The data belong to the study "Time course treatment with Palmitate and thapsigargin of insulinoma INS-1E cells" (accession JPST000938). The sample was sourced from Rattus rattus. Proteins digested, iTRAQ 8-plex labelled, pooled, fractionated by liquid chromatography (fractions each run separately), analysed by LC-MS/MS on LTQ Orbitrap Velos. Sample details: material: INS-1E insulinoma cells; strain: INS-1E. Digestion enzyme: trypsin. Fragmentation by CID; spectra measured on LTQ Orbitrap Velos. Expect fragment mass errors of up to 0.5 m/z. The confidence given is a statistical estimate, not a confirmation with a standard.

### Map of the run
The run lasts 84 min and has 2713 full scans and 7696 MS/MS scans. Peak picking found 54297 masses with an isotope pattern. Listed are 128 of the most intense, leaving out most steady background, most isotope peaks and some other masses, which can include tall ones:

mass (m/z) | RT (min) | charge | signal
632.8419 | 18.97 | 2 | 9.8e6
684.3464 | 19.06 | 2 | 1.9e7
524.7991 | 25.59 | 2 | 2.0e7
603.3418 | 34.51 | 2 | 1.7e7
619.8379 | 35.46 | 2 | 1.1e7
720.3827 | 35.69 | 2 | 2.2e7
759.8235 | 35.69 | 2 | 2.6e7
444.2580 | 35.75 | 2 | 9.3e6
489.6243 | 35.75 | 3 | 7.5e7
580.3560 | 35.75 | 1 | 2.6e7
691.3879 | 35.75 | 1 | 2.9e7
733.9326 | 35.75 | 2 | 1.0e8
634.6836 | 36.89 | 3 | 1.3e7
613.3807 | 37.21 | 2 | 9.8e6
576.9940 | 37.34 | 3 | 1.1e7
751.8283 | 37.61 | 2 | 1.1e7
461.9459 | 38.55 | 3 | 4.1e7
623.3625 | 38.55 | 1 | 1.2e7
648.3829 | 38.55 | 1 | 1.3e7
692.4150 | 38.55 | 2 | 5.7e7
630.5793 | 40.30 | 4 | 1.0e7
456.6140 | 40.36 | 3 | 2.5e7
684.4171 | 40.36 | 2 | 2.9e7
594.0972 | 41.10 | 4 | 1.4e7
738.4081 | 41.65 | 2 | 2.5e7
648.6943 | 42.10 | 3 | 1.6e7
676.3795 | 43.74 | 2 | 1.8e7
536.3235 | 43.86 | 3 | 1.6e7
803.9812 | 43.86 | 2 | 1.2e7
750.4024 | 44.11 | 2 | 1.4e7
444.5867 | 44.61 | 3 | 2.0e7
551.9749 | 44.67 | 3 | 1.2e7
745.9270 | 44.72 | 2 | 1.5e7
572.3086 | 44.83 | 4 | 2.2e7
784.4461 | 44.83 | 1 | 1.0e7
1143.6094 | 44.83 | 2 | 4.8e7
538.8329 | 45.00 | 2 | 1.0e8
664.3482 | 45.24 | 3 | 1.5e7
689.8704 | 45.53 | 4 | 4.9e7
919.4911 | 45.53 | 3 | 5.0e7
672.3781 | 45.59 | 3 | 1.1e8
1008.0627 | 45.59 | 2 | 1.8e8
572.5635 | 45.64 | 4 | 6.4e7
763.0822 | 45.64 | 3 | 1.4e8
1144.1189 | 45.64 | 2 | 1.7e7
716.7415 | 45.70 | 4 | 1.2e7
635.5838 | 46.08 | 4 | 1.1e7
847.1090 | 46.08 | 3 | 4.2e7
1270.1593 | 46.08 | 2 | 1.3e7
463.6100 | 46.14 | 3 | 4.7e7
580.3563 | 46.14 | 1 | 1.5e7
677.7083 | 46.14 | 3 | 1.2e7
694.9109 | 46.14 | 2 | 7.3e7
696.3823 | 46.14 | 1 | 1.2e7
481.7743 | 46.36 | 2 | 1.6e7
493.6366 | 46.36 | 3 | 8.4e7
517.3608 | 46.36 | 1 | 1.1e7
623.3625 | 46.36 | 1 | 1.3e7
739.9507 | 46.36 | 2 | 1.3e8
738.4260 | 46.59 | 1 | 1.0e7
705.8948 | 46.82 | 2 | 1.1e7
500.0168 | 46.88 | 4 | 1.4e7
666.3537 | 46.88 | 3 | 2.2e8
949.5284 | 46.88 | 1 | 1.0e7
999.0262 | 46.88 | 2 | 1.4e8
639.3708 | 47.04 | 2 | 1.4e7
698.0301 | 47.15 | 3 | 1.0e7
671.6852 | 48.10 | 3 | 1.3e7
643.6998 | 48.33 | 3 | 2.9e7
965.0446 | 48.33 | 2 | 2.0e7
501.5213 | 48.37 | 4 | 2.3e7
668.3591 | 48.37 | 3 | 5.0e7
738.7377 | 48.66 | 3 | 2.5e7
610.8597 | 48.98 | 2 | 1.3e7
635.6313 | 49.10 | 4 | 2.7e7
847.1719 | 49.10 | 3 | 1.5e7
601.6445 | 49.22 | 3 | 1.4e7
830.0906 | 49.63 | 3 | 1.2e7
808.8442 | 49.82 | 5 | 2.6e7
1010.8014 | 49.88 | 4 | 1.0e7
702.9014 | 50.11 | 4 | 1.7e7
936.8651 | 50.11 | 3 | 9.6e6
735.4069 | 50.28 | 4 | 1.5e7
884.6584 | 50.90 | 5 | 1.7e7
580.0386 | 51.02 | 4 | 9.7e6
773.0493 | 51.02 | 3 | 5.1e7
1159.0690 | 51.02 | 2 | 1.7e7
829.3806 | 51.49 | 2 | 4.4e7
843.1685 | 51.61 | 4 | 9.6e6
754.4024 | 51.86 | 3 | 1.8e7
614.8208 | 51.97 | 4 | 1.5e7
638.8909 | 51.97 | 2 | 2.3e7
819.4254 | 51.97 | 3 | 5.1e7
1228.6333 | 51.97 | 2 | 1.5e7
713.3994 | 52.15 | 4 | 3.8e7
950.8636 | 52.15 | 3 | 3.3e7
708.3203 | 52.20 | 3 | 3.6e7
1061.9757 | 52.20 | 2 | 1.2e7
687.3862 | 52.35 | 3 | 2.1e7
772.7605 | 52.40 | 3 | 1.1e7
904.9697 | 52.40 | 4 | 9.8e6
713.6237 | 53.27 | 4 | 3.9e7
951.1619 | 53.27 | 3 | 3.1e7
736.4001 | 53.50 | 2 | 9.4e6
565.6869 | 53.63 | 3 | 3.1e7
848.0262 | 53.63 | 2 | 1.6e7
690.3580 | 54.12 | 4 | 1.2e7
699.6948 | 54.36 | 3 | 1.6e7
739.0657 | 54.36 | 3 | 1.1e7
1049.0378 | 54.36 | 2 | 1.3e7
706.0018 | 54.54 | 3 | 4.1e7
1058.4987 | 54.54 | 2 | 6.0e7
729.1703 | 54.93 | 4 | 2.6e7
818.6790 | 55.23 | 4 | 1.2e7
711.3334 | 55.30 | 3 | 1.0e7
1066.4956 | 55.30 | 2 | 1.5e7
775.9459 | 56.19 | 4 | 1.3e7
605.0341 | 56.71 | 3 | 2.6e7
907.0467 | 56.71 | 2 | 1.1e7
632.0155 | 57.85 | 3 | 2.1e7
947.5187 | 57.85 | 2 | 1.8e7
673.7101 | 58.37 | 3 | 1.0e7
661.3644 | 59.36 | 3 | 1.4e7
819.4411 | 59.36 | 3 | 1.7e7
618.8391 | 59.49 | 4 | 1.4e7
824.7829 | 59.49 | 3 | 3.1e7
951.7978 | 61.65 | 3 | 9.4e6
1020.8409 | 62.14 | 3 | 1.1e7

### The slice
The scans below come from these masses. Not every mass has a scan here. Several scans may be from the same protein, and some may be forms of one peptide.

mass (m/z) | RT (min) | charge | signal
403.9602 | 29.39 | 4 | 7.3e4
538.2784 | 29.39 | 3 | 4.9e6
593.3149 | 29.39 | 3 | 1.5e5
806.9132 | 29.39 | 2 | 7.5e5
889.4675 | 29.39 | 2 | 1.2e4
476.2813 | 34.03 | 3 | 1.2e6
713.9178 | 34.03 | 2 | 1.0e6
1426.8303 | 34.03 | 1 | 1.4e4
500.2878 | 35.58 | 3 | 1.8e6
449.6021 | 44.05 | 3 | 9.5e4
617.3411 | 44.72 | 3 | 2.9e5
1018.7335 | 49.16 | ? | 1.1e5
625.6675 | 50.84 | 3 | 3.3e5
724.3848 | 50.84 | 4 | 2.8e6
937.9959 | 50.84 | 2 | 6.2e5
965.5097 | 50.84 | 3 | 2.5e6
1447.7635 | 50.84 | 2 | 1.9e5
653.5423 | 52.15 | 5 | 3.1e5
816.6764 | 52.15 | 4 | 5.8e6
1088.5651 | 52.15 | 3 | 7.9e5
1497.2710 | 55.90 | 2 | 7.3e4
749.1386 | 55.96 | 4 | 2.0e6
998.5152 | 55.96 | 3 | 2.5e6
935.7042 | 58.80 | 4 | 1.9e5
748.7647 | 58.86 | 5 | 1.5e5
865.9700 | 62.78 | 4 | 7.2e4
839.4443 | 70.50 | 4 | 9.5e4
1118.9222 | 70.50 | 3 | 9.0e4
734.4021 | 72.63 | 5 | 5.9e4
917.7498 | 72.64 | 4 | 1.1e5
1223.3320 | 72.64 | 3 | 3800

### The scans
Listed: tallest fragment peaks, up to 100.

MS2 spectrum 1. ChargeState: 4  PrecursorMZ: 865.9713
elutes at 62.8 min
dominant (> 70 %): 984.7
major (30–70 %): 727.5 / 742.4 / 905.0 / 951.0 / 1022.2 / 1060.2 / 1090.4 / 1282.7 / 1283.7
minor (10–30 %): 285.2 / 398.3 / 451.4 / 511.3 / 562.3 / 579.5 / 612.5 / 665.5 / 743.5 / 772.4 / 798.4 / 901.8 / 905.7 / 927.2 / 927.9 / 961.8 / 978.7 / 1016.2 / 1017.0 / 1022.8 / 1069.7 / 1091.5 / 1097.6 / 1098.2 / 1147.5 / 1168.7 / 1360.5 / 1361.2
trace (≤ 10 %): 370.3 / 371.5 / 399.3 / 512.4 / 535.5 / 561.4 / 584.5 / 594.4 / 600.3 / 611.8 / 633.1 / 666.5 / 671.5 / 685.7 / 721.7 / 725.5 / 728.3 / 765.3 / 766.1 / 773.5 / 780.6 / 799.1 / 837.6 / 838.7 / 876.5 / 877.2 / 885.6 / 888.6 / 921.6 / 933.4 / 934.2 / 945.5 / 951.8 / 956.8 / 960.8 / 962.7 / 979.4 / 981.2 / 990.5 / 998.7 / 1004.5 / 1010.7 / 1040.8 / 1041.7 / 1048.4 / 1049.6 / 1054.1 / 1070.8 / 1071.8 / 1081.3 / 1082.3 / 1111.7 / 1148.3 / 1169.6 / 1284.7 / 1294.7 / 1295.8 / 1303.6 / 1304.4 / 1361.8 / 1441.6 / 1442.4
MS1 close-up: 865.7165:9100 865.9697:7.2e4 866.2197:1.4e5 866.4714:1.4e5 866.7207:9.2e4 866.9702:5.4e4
Match: no reliable match

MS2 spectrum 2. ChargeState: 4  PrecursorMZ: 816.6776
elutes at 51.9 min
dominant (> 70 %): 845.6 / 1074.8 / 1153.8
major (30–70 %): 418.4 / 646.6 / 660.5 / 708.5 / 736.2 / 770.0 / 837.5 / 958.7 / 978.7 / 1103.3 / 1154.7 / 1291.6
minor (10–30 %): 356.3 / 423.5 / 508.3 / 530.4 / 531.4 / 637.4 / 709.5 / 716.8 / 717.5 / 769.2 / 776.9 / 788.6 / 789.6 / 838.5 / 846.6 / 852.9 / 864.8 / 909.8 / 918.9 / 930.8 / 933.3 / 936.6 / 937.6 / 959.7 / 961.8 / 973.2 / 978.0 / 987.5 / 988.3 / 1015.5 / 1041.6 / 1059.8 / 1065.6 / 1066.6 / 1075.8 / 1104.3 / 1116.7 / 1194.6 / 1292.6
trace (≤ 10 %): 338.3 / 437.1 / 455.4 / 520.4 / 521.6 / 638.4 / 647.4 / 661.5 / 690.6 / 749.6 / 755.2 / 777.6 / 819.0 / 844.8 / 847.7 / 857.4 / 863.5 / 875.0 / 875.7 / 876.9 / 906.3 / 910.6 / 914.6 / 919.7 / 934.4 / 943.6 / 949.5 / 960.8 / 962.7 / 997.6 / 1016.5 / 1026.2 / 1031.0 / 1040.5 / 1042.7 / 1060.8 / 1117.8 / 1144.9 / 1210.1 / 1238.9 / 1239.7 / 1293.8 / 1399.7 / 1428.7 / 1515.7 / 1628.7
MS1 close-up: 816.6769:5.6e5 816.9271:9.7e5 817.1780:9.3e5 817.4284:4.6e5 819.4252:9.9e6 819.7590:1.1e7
Match: [+304.2054]-LLEQGITGPEGHVLSHPEEVEAEAVYR 99%
Protein: Dihydropyrimidinase-related protein 4 (Dpysl4, Q62951, Rattus norvegicus)
Interpreted peaks: 338.3 y2+; 418.4 b1+; 423.5 b5++; 508.3 y4+; 530.4 b7++; 531.4 b2+; 637.4 y5+; 638.4 y5+ iso1; 646.6 y11++; 660.5 b3+; 661.5 b3+ iso1; 708.5 y6+; 709.5 y6+ iso1; 716.8 y19+++; 749.6 y13-H2O++; 769.2 b12++; 776.9 b19+++; 788.6 b4+; 789.6 b4+ iso1; 837.5 y7+; 838.5 y7+ iso1; 845.6 b5+; 846.6 b5+ iso1; 852.9 b21+++; 864.8 y15++; 909.8 b15-H2O++; 918.9 b15++; 933.3 y16++; 936.6 y8+; 937.6 y8+ iso1; 958.7 b6+; 959.7 b6+ iso1; 961.8 y17++; 987.5 b16++; 1026.2 y18++; 1059.8 b7+; 1060.8 b7+ iso1; 1065.6 y9+; 1066.6 y9+ iso1; 1074.8 y19++; 1103.3 y20++; 1116.7 b8+; 1117.8 b8+ iso1; 1153.8 y21++; 1194.6 y10+; 1210.1 y22++; 1238.9 y23++; 1291.6 y11+; 1292.6 y11+ iso1; 1399.7 b11+; 1428.7 y12+; 1515.7 y13+; 1628.7 y14+

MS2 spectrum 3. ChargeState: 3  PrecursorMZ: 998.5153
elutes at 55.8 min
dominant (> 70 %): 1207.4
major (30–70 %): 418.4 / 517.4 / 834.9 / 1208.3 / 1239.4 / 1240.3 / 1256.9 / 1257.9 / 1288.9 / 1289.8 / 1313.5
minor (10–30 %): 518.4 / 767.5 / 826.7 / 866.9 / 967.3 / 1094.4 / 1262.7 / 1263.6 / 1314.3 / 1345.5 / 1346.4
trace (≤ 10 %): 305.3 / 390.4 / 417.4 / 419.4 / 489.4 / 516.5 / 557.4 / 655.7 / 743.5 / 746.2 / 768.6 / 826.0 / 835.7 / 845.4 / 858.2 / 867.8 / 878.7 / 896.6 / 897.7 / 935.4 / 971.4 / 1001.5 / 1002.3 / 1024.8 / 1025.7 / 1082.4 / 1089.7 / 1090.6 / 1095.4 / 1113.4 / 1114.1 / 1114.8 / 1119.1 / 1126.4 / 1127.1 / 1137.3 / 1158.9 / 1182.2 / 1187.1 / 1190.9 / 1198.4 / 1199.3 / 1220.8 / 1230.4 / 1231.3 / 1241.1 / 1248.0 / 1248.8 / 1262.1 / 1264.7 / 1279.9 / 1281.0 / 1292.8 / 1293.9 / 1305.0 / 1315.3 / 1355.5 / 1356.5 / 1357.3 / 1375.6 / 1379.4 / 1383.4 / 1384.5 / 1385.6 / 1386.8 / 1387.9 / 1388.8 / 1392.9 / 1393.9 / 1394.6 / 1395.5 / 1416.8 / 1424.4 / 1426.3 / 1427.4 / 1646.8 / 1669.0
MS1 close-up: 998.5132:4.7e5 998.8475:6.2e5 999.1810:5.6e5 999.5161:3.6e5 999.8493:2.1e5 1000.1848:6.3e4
Match: [+304.2054]-IVPEGEW[+31.9898]DQFM[+15.9949]GSLREPLPATLR 35%; else other 65%
Protein: tRNA (cytosine(34)-C(5))-methyltransferase (Nsun2, D4A3S8, Rattus norvegicus), if the peptide is right
Interpreted peaks: 390.4 a1+; 418.4 b1+; 419.4 b1+ iso1; 489.4 a2+; 517.4 b2+; 518.4 b2+ iso1; 557.4 y5+; 743.5 b4+; 767.5 y7+; 768.6 y7+ iso1; 826.7 y21+++; 866.9 y15++; 878.7 y8-H2O+; 896.6 y8+; 897.7 y8+ iso1; 1114.1 b16++; 1126.4 y19++; 1239.4 y21++; 1262.7 b8+; 1263.6 b8+ iso1; 1288.9 y22++

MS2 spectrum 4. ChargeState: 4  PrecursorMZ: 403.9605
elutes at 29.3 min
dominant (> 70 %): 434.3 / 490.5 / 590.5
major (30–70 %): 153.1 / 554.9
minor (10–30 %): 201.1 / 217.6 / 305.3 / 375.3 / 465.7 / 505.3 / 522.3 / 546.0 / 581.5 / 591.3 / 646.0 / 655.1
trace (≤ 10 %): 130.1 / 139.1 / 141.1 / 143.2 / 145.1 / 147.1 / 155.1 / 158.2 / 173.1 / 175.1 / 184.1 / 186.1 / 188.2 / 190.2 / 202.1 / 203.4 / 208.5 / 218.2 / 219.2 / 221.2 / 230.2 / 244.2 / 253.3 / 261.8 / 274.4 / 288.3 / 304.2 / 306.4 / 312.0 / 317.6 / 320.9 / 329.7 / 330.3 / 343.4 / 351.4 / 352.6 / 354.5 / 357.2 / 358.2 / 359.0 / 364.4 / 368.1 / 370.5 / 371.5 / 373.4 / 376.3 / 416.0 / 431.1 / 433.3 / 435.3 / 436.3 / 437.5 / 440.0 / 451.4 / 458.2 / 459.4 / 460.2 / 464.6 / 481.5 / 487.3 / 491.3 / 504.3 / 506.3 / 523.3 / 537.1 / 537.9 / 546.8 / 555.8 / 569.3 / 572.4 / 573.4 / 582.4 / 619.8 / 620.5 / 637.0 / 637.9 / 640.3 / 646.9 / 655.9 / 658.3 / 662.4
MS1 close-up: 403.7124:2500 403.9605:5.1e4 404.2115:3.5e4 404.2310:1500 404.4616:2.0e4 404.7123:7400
Match: [+304.2054]-EAETRAEFAER 99%
Protein: Tropomyosin alpha-3 chain (Tpm3, Q63610, Rattus norvegicus) (or a close relative)
Interpreted peaks: 175.1 y1+; 217.6 b1++; 304.2 y2+; 375.3 y3+; 434.3 b1+; 435.3 b1+ iso1; 490.5 y8++; 505.3 b2+; 506.3 b2+ iso1; 522.3 y4+; 523.3 y4+ iso1; 554.9 y9++; 581.5 y10-H2O++; 590.5 y10++

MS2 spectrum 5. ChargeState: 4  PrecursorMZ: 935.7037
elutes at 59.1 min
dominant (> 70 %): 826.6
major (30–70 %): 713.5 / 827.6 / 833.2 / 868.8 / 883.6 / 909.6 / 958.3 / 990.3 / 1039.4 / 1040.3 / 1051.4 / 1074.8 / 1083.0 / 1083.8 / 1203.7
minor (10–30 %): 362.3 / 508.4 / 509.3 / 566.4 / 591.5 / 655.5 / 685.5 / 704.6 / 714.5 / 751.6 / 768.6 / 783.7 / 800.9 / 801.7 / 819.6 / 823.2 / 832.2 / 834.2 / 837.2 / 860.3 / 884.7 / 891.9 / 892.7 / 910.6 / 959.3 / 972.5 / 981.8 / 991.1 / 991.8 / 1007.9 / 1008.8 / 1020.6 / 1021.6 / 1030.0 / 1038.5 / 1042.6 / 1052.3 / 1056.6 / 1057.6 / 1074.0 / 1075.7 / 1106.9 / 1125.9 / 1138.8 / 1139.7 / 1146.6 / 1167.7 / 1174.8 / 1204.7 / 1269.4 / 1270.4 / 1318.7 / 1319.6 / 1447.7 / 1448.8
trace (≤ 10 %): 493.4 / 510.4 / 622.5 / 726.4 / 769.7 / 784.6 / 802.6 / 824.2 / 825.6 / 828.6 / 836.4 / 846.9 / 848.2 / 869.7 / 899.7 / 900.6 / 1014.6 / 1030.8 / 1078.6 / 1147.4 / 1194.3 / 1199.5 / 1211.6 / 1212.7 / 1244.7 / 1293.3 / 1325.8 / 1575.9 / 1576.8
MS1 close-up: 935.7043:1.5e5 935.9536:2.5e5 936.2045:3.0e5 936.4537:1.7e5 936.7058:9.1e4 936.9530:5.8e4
Match: [+304.2054]-GFGFITFEDEQSVDQAVNM[+15.9949]HFHDIM[+15.9949]GK[+304.2054] 99%
Protein: DAZ associated protein 1 (Dazap1, A0A8I6ANV1, Rattus norvegicus)
Interpreted peaks: 362.3 b1+; 508.4 y2+; 509.3 b2+; 510.4 b2+ iso1; 566.4 b3+; 655.5 y3+; 685.5 a4+; 713.5 b4+; 714.5 b4+ iso1; 726.4 y9++; 768.6 y4+; 769.7 y4+ iso1; 783.7 y10++; 826.6 b5+; 827.6 b5+ iso1; 833.2 y11++; 868.8 y12++; 883.6 y5+; 884.7 y5+ iso1; 899.7 a6+; 909.6 b6-H2O+; 910.6 b6-H2O+ iso1; 990.3 y14++; 1020.6 y6+; 1021.6 y6+ iso1; 1039.4 y15++; 1074.8 b7+; 1075.7 b7+ iso1; 1083.0 y16++; 1167.7 y7+; 1203.7 b8+; 1204.7 b8+ iso1; 1211.6 y18++; 1269.4 y19++; 1447.7 b10+; 1448.8 b10+ iso1; 1575.9 b11+; 1576.8 b11+ iso1

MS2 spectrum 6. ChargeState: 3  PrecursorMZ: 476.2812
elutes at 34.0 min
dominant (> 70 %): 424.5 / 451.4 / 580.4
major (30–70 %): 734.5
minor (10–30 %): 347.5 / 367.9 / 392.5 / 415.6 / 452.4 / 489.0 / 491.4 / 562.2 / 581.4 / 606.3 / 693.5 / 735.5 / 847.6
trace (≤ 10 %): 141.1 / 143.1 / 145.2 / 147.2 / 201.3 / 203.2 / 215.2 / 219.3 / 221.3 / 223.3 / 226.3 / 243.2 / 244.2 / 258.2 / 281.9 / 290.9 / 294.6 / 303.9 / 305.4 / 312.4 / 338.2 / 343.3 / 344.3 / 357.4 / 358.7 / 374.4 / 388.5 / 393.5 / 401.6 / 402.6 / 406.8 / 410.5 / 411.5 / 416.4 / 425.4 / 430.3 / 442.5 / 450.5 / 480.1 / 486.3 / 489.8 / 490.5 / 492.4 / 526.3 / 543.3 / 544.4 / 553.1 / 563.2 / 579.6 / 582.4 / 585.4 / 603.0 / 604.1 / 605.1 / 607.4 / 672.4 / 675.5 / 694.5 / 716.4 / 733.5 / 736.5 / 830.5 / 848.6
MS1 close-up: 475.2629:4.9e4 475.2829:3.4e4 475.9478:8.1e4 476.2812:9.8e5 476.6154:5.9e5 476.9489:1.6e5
Match: [+304.2054]-SVDQLEK[+304.2054] 99%
Protein: RNA cytidine acetyltransferase (Nat10, A6HNS0, Rattus norvegicus)
Interpreted peaks: 226.3 y1++; 347.5 y3++; 367.9 b4++; 424.5 b5++; 451.4 y1+; 452.4 y1+ iso1; 489.0 b6++; 491.4 b2+; 492.4 b2+ iso1; 580.4 y2+; 581.4 y2+ iso1; 606.3 b3+; 607.4 b3+ iso1; 693.5 y3+; 694.5 y3+ iso1; 734.5 b4+; 735.5 b4+ iso1; 847.6 b5+; 848.6 b5+ iso1

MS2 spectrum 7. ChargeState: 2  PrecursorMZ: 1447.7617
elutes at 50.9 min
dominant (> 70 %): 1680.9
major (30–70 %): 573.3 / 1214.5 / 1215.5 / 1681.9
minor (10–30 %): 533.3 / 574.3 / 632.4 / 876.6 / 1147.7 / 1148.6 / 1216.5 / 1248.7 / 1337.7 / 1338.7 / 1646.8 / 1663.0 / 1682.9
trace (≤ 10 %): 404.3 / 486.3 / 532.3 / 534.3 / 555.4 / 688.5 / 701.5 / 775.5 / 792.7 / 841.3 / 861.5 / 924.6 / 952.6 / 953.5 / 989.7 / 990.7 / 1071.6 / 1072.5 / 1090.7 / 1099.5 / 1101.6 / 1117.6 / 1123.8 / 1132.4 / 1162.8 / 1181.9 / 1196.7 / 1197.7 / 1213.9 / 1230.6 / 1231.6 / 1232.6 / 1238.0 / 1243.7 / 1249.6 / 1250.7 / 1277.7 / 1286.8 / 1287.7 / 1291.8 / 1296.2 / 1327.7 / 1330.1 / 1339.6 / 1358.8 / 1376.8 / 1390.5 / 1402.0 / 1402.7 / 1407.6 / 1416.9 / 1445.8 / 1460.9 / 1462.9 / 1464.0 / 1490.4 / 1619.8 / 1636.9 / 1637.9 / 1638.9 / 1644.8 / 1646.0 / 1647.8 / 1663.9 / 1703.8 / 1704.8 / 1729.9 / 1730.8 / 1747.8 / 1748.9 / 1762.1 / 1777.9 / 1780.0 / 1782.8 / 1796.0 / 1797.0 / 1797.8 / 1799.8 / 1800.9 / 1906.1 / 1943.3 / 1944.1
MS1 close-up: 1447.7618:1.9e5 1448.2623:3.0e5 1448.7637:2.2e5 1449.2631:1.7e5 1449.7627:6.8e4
Match: [+304.2054]-VEVC[+57.0215]C[+57.0215]FDK[+304.2054]TGTLTSDSLVVR 99%
Protein: Endoplasmic reticulum transmembrane helix translocase (Atp13a1, A6KAB6, Rattus norvegicus)
Interpreted peaks: 404.3 b1+; 486.3 y4+; 533.3 b2+; 534.3 b2+ iso1; 555.4 y5-H2O+; 573.3 y5+; 574.3 y5+ iso1; 632.4 b3+; 688.5 y6+; 775.5 y7+; 876.6 y8+; 952.6 b5+; 953.5 b5+ iso1; 989.7 y9+; 990.7 y9+ iso1; 1071.6 a6+; 1072.5 y10-H2O+; 1090.7 y10+; 1099.5 b6+; 1147.7 y11+; 1148.6 y11+ iso1; 1214.5 b7+; 1215.5 b7+ iso1; 1230.6 y12-H2O+; 1231.6 y12-NH3+; 1232.6 y12-NH3+ iso1; 1248.7 y12+; 1249.6 y12+ iso1; 1646.8 b8+; 1647.8 b8+ iso1; 1663.0 y13-H2O+; 1680.9 y13+; 1681.9 y13+ iso1; 1729.9 b9-H2O+; 1730.8 b9-H2O+ iso1; 1747.8 b9+; 1748.9 b9+ iso1; 1777.9 y14-H2O+; 1796.0 y14+; 1797.0 y14+ iso1

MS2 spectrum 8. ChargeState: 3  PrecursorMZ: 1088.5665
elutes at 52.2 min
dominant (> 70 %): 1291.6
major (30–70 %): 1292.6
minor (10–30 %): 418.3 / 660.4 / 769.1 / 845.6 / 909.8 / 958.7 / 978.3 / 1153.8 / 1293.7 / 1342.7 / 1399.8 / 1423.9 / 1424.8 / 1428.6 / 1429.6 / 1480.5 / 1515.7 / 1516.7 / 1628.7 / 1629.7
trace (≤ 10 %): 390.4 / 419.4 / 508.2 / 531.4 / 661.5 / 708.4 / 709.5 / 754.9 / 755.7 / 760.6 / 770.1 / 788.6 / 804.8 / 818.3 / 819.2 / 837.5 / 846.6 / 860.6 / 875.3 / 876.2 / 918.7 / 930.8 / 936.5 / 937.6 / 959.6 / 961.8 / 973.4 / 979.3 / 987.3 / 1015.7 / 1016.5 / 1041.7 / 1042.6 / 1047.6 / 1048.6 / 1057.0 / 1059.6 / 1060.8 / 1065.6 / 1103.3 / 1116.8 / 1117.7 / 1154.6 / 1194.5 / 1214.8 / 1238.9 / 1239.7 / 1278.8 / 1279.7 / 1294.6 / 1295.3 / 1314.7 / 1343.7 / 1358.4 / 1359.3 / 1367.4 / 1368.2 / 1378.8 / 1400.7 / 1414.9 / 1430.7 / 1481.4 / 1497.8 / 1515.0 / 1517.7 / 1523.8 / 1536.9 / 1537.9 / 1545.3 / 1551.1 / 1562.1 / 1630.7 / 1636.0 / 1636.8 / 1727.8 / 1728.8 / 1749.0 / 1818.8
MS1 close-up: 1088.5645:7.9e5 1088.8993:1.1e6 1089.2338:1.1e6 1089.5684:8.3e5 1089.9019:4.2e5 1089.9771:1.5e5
The same neutral mass as scan 2, at another charge and at about the same time. The peaks in common include scan 2's y7+, y8+, y10+, y11+, y12+, y13+, y14+ and y21++.
Match: [+304.2054]-LLEQGITGPEGHVLSHPEEVEAEAVYR 99%
Protein: Dihydropyrimidinase-related protein 4 (Dpysl4, Q62951, Rattus norvegicus)
Interpreted peaks: 418.3 b1+; 419.4 b1+ iso1; 508.2 y4+; 531.4 b2+; 660.4 b3+; 661.5 b3+ iso1; 708.4 y6+; 709.5 y6+ iso1; 769.1 b12++; 788.6 b4+; 837.5 y7+; 845.6 b5+; 846.6 b5+ iso1; 875.3 b14++; 909.8 b15-H2O++ or b15-NH3++; 936.5 y8+; 937.6 y8+ iso1; 958.7 b6+; 959.6 b6+ iso1; 1047.6 y9-H2O+; 1059.6 b7+; 1060.8 b7+ iso1; 1116.8 b8+; 1117.7 b8+ iso1; 1153.8 y21++; 1194.5 y10+; 1278.8 b21++; 1291.6 y11+; 1292.6 y11+ iso1; 1342.7 b10+; 1343.7 b10+ iso1; 1367.4 y25++; 1378.8 b23++; 1399.8 b11+; 1400.7 b11+ iso1; 1423.9 y26++; 1428.6 y12+; 1429.6 y12+ iso1; 1515.7 y13+; 1516.7 y13+ iso1; 1545.3 b26++; 1628.7 y14+; 1629.7 y14+ iso1; 1636.0 b13+; 1636.8 b13+ iso1; 1727.8 y15+; 1728.8 y15+ iso1; 1749.0 b14+

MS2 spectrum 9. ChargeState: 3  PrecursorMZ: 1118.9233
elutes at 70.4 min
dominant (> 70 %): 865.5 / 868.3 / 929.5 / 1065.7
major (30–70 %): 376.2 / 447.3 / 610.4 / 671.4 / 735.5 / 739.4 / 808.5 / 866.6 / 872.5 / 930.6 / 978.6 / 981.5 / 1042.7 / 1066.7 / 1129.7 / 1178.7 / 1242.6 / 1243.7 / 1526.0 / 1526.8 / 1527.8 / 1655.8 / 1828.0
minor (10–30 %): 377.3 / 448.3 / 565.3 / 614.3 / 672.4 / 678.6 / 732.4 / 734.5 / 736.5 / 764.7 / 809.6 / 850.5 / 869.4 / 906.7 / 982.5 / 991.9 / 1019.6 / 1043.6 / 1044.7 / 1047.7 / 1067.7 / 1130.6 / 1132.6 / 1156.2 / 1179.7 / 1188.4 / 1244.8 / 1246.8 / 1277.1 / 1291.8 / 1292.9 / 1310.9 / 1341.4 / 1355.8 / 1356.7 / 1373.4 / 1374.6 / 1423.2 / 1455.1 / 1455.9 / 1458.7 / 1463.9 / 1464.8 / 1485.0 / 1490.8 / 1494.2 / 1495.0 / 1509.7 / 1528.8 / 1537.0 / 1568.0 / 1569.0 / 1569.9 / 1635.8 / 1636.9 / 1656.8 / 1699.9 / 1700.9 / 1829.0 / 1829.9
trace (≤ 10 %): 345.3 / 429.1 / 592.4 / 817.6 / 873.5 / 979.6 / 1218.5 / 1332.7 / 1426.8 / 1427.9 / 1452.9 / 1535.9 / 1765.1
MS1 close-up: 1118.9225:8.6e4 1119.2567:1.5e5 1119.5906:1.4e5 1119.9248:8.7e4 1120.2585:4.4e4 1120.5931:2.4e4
Match: [+42.0106]-SFVAYEELIK[+304.2054]EGDTAILSLGHGSM[+15.9949]VAVR 99%
Protein: tRNA (adenine(58)-N(1))-methyltransferase catalytic subunit TRMT61A (Trmt61a, Q6AY46, Rattus norvegicus)
Interpreted peaks: 345.3 y3+; 376.2 b3+; 377.3 b3+ iso1; 447.3 b4+; 448.3 b4+ iso1; 565.3 y11++; 592.4 b5-H2O+; 610.4 b5+; 678.6 y13++ or y6+; 735.5 y7+; 736.5 y7+ iso1; 739.4 b6+; 764.7 y15++; 850.5 y17++ or b7-H2O+; 868.3 b7+; 869.4 b7+ iso1; 872.5 y8+; 873.5 y8+ iso1; 929.5 y9+; 930.6 y9+ iso1; 981.5 b8+; 982.5 b8+ iso1; 1042.7 y10+; 1043.6 y10+ iso1; 1129.7 y11+; 1130.6 y11+ iso1; 1242.6 y12+; 1243.7 y12+ iso1; 1310.9 b21++; 1355.8 y13+; 1356.7 y13+ iso1; 1373.4 y23++; 1426.8 y14+; 1427.9 y14+ iso1; 1455.1 y24++; 1526.8 b10+; 1655.8 b11+; 1656.8 b11+ iso1; 1699.9 y17+; 1700.9 y17+ iso1; 1828.0 b13+

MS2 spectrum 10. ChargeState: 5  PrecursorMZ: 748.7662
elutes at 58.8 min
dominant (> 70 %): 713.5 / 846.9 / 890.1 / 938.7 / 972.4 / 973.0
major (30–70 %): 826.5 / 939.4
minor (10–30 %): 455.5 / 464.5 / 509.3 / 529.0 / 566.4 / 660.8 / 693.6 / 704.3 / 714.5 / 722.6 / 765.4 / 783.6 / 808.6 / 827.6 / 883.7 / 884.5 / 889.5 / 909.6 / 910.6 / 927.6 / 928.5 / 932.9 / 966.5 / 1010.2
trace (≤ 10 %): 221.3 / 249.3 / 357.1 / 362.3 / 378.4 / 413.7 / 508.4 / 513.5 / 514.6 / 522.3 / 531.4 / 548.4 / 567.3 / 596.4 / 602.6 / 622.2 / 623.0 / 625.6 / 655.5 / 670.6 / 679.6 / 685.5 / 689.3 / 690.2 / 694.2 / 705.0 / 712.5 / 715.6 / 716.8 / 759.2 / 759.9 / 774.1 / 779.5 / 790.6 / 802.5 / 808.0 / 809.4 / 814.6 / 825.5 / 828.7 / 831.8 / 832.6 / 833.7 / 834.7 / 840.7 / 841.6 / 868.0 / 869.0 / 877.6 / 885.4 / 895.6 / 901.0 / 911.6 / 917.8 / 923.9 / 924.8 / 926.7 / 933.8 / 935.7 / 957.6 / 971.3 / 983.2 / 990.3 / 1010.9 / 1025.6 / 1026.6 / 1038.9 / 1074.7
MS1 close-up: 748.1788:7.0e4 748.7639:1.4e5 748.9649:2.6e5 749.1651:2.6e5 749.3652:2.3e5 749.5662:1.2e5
The same neutral mass as scan 5, at another charge and at about the same time. Recurring here: scan 5's b2+, b3+, b4+, b5+, b7+, y2+, y3+ and y10++.
Match: [+304.2054]-GFGFITFEDEQSVDQAVNM[+15.9949]HFHDIM[+15.9949]GK[+304.2054] 98%
Protein: DAZ associated protein 1 (Dazap1, A0A8I6ANV1, Rattus norvegicus)
Interpreted peaks: 362.3 b1+; 464.5 b6++; 508.4 y2+; 509.3 b2+; 548.4 b3-H2O+; 566.4 b3+; 567.3 b3+ iso1; 655.5 y3+; 693.6 y15+++; 713.5 b4+; 714.5 b4+ iso1; 722.6 y16+++; 765.4 y17+++; 783.6 y10++; 826.5 b5+; 827.6 b5+ iso1; 846.9 y19+++; 909.6 b6-H2O+; 910.6 b6-H2O+ iso1; 927.6 b6+; 928.5 b6+ iso1; 939.4 b14++; 972.4 y22+++; 1010.2 y23+++; 1074.7 b7+

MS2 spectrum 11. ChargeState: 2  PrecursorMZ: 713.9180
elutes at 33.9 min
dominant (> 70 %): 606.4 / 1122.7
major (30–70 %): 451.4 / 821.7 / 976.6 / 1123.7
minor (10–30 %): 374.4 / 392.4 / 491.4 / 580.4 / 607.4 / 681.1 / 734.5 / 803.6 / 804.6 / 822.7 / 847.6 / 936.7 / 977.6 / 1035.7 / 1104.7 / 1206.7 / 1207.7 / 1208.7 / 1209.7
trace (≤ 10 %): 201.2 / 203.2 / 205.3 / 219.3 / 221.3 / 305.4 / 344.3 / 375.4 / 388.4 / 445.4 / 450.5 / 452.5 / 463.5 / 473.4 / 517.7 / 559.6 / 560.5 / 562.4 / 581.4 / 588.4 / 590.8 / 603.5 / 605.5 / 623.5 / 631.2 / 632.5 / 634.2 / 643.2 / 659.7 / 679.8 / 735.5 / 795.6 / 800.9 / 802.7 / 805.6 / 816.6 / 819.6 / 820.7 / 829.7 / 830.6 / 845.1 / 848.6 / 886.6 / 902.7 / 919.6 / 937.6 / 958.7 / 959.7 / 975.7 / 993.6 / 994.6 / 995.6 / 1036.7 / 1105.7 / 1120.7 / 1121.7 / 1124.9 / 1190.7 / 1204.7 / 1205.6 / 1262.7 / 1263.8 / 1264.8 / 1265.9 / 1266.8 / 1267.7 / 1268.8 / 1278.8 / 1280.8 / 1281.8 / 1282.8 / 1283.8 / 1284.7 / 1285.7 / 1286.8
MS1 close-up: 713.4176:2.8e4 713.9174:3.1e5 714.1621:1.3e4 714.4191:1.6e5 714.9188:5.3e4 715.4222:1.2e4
The same neutral mass as scan 6, at another charge and at about the same time. Shared peaks include scan 6's b2+, b3+, b4+, b5+, y1+ and y2+.
Match: [+304.2054]-SVDQLEK[+304.2054] 99%
Protein: RNA cytidine acetyltransferase (Nat10, A6HNS0, Rattus norvegicus)
Interpreted peaks: 392.4 b1+; 451.4 y1+; 452.5 y1+ iso1; 463.5 a2+; 473.4 b2-H2O+; 491.4 b2+; 562.4 y2-H2O+; 580.4 y2+; 581.4 y2+ iso1; 588.4 b3-H2O+; 606.4 b3+; 607.4 b3+ iso1; 734.5 b4+; 735.5 b4+ iso1; 803.6 y4-H2O+; 804.6 y4-NH3+; 805.6 y4-NH3+ iso1; 819.6 a5+; 821.7 y4+; 822.7 y4+ iso1; 830.6 b5-NH3+; 847.6 b5+; 848.6 b5+ iso1; 919.6 y5-NH3+; 936.7 y5+; 937.6 y5+ iso1; 958.7 b6-H2O+; 976.6 b6+; 977.6 b6+ iso1; 1035.7 y6+; 1036.7 y6+ iso1

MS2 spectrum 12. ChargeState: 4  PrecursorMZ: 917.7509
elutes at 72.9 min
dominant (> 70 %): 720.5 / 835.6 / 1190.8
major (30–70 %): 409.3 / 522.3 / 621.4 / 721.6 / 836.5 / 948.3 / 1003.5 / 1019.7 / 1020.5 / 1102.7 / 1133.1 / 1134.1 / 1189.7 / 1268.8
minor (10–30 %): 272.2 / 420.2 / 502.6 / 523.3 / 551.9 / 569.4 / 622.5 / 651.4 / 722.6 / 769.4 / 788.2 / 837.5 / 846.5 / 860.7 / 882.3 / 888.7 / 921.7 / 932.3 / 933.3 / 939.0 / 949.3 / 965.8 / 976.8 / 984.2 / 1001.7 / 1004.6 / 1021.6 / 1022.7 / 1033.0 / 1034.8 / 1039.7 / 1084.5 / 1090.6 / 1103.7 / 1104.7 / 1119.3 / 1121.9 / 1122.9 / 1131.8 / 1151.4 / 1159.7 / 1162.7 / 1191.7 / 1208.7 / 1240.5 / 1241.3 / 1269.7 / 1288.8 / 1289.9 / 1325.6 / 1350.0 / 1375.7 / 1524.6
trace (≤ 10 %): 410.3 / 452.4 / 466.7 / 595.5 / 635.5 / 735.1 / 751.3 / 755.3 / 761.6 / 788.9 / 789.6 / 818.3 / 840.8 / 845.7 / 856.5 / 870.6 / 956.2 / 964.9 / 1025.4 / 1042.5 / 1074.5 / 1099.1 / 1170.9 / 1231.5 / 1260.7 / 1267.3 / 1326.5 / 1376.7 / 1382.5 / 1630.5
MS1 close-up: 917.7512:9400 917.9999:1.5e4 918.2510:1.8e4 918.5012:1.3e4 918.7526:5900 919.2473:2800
Match: [+304.2054]-DTTM[+15.9949]YAVSADSK[+304.2054]GLDTVVGLLADVVLHPR 99%
Protein: Mitochondrial-processing peptidase subunit alpha (Pmpca, P20069, Rattus norvegicus)
Interpreted peaks: 272.2 y2+; 409.3 y3+; 410.3 y3+ iso1; 522.3 y4+; 523.3 y4+ iso1; 595.5 y11++ or b8++; 621.4 y5+; 720.5 y6+; 721.6 y6+ iso1; 769.4 b4+; 835.6 y7+; 836.5 y7+ iso1; 948.3 b12++; 976.8 b13++; 1003.5 b6+; 1004.6 b6+ iso1; 1019.7 y9+; 1020.5 y9+ iso1; 1090.6 b15++; 1102.7 b7+; 1133.1 b27+++; 1189.7 y11+; 1190.8 b17++; 1240.5 y21++ or b18++; 1260.7 b9+; 1268.8 b19++; 1288.8 y12+; 1325.6 b20++; 1375.7 b10+; 1376.7 b10+ iso1; 1524.6 b24++; 1630.5 b26++

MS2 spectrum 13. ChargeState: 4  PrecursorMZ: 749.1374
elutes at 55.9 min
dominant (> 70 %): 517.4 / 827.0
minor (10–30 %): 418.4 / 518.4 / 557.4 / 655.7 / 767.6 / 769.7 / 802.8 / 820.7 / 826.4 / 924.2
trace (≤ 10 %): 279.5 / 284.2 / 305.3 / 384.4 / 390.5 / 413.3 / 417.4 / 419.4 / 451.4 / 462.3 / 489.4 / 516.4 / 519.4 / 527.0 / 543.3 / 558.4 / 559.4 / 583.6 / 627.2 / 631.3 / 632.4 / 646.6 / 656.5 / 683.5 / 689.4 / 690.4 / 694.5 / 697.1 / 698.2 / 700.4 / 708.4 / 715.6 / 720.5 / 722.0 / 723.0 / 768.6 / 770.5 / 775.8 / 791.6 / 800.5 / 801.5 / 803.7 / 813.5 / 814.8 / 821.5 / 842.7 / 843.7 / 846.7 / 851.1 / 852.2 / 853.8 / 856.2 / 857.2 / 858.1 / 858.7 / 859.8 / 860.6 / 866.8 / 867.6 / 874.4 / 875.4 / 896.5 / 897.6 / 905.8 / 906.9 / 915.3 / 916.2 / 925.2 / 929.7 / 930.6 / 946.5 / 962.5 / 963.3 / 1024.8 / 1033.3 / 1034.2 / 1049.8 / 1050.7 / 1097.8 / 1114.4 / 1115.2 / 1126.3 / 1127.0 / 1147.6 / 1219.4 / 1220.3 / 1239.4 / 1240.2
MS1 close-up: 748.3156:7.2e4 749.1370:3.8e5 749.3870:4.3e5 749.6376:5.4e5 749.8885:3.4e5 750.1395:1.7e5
Match: [+304.2054]-IVPEGEW[+31.9898]DQFM[+15.9949]GSLREPLPATLR 90%
Protein: tRNA (cytosine(34)-C(5))-methyltransferase (Nsun2, D4A3S8, Rattus norvegicus)
Interpreted peaks: 418.4 b1+; 419.4 b1+ iso1; 489.4 a2+; 517.4 b2+; 518.4 b2+ iso1; 557.4 y5+; 558.4 y5+ iso1; 655.7 y12++; 767.6 y7+; 768.6 y7+ iso1; 769.7 b10++; 800.5 b5+; 801.5 b5+ iso1; 802.8 y14++; 859.8 y22+++; 866.8 y15++; 896.5 y8+; 897.6 y8+ iso1; 924.2 y16++; 929.7 b6+; 930.6 b6+ iso1; 1033.3 y17++; 1114.4 b16++; 1126.3 y19++; 1147.6 b7+

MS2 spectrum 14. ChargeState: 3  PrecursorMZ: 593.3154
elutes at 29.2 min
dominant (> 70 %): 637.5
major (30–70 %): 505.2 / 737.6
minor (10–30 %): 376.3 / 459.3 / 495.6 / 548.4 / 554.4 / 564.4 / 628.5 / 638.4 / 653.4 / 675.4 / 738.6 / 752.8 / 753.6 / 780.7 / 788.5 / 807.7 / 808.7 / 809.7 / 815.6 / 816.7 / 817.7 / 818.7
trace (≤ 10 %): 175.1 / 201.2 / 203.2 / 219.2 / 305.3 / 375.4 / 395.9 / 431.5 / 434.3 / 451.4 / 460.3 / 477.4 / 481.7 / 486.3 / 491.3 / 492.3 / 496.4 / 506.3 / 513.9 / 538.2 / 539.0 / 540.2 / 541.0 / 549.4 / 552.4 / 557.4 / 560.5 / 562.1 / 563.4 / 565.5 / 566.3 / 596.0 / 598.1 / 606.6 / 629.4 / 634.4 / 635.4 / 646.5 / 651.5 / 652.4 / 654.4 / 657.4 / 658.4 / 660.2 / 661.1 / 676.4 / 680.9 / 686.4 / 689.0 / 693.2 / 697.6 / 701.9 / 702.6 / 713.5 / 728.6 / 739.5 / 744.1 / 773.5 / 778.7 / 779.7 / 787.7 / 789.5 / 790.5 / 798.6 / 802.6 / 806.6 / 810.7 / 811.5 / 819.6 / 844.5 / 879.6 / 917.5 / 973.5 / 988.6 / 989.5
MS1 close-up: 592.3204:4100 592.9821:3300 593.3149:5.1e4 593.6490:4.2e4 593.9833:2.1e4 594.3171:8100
Match: [+304.2054]-AEERAELSEGQVR 99%
Protein: a variant or close relative of Tropomyosin alpha-3 chain (Tpm3, Q63610, Rattus norvegicus)
Interpreted peaks: 175.1 y1+; 376.3 b1+; 459.3 y4+; 460.3 y4+ iso1; 477.4 a2+; 505.2 b2+; 506.3 b2+ iso1; 552.4 b7++; 628.5 y11-H2O++; 634.4 b3+; 637.5 y11++; 675.4 y6+; 676.4 y6+ iso1; 752.8 b11++; 773.5 b4-NH3+; 788.5 y7+; 789.5 y7+ iso1; 802.6 b12++; 844.5 b5-NH3+; 917.5 y8+; 988.6 y9+; 989.5 y9+ iso1

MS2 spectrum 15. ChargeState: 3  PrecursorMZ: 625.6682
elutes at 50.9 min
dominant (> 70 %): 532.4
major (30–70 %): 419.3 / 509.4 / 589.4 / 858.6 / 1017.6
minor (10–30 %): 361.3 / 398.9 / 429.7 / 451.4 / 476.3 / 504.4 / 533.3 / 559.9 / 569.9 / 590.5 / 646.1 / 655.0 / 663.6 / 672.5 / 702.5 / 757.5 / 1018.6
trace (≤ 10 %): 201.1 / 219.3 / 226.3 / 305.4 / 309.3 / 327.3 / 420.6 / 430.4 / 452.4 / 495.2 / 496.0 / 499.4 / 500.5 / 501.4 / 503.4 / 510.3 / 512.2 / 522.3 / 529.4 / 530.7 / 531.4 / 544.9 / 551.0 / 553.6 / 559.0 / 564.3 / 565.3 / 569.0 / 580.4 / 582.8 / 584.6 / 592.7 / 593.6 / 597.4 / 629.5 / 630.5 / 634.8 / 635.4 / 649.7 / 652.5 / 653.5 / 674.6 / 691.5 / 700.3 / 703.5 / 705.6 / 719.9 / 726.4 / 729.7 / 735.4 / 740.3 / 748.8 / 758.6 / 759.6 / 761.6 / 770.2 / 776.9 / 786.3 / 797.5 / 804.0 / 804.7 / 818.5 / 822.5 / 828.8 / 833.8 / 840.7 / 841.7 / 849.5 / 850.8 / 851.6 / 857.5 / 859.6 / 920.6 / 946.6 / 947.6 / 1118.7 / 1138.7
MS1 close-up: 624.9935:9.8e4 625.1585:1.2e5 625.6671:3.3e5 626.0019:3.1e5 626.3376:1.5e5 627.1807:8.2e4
Match: [+304.2054]-NLPQTPW[+31.9898]IIDGER 90%
Protein: tRNA pseudouridine(55) synthase (Pus10, A0A0G2K0U8, Rattus norvegicus)
Interpreted peaks: 361.3 y3+; 419.3 b1+; 476.3 y4+; 504.4 a2+; 509.4 y8++; 532.4 b2+; 533.3 b2+ iso1; 559.9 y9++; 589.4 y5+; 590.5 y5+ iso1; 629.5 b3+; 663.6 y11-H2O++; 672.5 y11++; 702.5 y6+; 703.5 y6+ iso1; 757.5 b4+; 758.6 b4+ iso1; 858.6 b5+; 859.6 b5+ iso1; 920.6 y7+; 1017.6 y8+; 1018.6 y8+ iso1; 1118.7 y9+

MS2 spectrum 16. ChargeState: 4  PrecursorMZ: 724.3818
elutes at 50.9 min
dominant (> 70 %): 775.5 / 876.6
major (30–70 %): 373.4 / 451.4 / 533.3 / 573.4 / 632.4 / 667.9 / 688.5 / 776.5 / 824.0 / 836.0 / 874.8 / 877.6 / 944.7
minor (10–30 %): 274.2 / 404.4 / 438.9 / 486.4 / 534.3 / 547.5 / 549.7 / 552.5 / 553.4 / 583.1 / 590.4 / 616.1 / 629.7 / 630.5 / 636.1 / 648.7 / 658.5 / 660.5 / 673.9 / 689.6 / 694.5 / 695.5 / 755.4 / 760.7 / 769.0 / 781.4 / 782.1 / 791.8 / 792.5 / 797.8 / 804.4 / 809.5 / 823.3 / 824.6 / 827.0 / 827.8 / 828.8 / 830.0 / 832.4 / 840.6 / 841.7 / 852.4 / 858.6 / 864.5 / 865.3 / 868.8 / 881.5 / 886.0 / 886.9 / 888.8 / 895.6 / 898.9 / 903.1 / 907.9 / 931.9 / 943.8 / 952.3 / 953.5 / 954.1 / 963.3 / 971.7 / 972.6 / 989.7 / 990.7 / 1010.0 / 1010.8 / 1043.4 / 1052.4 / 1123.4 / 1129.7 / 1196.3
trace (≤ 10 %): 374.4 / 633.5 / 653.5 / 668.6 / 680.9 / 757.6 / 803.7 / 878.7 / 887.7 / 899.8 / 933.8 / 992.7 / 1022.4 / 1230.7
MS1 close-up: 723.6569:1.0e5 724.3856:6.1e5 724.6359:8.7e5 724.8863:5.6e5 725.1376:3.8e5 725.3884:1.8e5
The same neutral mass as scan 7, at another charge and at about the same time. Recurring here: scan 7's b2+, b3+, y4+, y5+, y6+, y7+, y8+ and y9+.
Match: [+304.2054]-VEVC[+57.0215]C[+57.0215]FDK[+304.2054]TGTLTSDSLVVR 99%
Protein: Endoplasmic reticulum transmembrane helix translocase (Atp13a1, A6KAB6, Rattus norvegicus)
Interpreted peaks: 274.2 y2+; 373.4 y3+; 374.4 y3+ iso1; 404.4 b1+; 486.4 y4+; 533.3 b2+; 534.3 b2+ iso1; 573.4 y5+; 632.4 b3+; 633.5 b3+ iso1; 688.5 y6+; 689.6 y6+ iso1; 775.5 y7+; 776.5 y7+ iso1; 792.5 b4+; 824.0 b8++; 874.8 b9++; 876.6 y8+; 877.6 y8+ iso1; 903.1 b10++; 944.7 b11-H2O++; 989.7 y9+; 990.7 y9+ iso1

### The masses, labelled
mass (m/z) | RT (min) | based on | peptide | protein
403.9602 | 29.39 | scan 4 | [+304.2054]-EAETRAEFAER | Tpm3 (or a close relative)
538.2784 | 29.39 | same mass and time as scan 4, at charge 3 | [+304.2054]-EAETRAEFAER | Tpm3 (or a close relative)
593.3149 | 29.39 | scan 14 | [+304.2054]-AEERAELSEGQVR | a variant or close relative of Tpm3
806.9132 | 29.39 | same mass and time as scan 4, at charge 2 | [+304.2054]-EAETRAEFAER | Tpm3 (or a close relative)
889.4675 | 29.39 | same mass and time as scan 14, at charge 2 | [+304.2054]-AEERAELSEGQVR | a variant or close relative of Tpm3
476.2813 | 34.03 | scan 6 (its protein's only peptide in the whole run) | [+304.2054]-SVDQLEK[+304.2054] | Nat10 (rests on one peptide)
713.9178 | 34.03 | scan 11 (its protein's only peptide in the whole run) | [+304.2054]-SVDQLEK[+304.2054] | Nat10 (rests on one peptide)
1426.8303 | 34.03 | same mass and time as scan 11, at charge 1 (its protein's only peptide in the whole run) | [+304.2054]-SVDQLEK[+304.2054] | Nat10 (rests on one peptide)
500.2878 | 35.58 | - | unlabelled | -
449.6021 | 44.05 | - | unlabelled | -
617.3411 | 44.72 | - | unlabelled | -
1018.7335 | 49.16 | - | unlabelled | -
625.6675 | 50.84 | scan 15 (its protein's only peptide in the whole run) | [+304.2054]-NLPQTPW[+31.9898]IIDGER | Pus10 (rests on one peptide)
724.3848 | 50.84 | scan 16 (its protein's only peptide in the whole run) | [+304.2054]-VEVC[+57.0215]C[+57.0215]FDK[+304.2054]TGTLTSDSLVVR | Atp13a1 (rests on one peptide)
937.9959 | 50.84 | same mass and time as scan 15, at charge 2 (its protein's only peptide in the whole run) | [+304.2054]-NLPQTPW[+31.9898]IIDGER | Pus10 (rests on one peptide)
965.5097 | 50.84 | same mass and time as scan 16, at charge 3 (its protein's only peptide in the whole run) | [+304.2054]-VEVC[+57.0215]C[+57.0215]FDK[+304.2054]TGTLTSDSLVVR | Atp13a1 (rests on one peptide)
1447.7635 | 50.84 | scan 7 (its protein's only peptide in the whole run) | [+304.2054]-VEVC[+57.0215]C[+57.0215]FDK[+304.2054]TGTLTSDSLVVR | Atp13a1 (rests on one peptide)
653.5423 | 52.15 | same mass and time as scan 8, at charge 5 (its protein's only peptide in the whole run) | [+304.2054]-LLEQGITGPEGHVLSHPEEVEAEAVYR | Dpysl4 (rests on one peptide)
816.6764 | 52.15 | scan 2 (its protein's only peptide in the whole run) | [+304.2054]-LLEQGITGPEGHVLSHPEEVEAEAVYR | Dpysl4 (rests on one peptide)
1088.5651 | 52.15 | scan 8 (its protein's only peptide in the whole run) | [+304.2054]-LLEQGITGPEGHVLSHPEEVEAEAVYR | Dpysl4 (rests on one peptide)
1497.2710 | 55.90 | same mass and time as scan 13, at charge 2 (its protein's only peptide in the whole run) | [+304.2054]-IVPEGEW[+31.9898]DQFM[+15.9949]GSLREPLPATLR | Nsun2 (rests on one peptide)
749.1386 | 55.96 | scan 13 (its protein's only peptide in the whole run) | [+304.2054]-IVPEGEW[+31.9898]DQFM[+15.9949]GSLREPLPATLR | Nsun2 (rests on one peptide)
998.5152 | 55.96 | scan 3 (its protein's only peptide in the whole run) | [+304.2054]-IVPEGEW[+31.9898]DQFM[+15.9949]GSLREPLPATLR (only a guess) | Nsun2, if the peptide is right (rests on one peptide)
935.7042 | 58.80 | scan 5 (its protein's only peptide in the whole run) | [+304.2054]-GFGFITFEDEQSVDQAVNM[+15.9949]HFHDIM[+15.9949]GK[+304.2054] | Dazap1 (rests on one peptide)
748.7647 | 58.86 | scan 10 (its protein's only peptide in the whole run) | [+304.2054]-GFGFITFEDEQSVDQAVNM[+15.9949]HFHDIM[+15.9949]GK[+304.2054] | Dazap1 (rests on one peptide)
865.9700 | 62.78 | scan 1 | unlabelled | -
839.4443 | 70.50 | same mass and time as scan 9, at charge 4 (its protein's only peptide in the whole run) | [+42.0106]-SFVAYEELIK[+304.2054]EGDTAILSLGHGSM[+15.9949]VAVR | Trmt61a (rests on one peptide)
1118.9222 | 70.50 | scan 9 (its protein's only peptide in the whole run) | [+42.0106]-SFVAYEELIK[+304.2054]EGDTAILSLGHGSM[+15.9949]VAVR | Trmt61a (rests on one peptide)
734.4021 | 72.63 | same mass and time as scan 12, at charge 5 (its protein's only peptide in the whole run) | [+304.2054]-DTTM[+15.9949]YAVSADSK[+304.2054]GLDTVVGLLADVVLHPR | Pmpca (rests on one peptide)
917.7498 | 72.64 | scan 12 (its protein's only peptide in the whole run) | [+304.2054]-DTTM[+15.9949]YAVSADSK[+304.2054]GLDTVVGLLADVVLHPR | Pmpca (rests on one peptide)
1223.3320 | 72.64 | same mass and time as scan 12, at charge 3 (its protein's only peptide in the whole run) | [+304.2054]-DTTM[+15.9949]YAVSADSK[+304.2054]GLDTVVGLLADVVLHPR | Pmpca (rests on one peptide)

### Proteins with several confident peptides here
- Scans 4 and 14: 2 peptides of Tropomyosin alpha-3 chain (Tpm3, Q63610, Rattus norvegicus) or of its close relatives.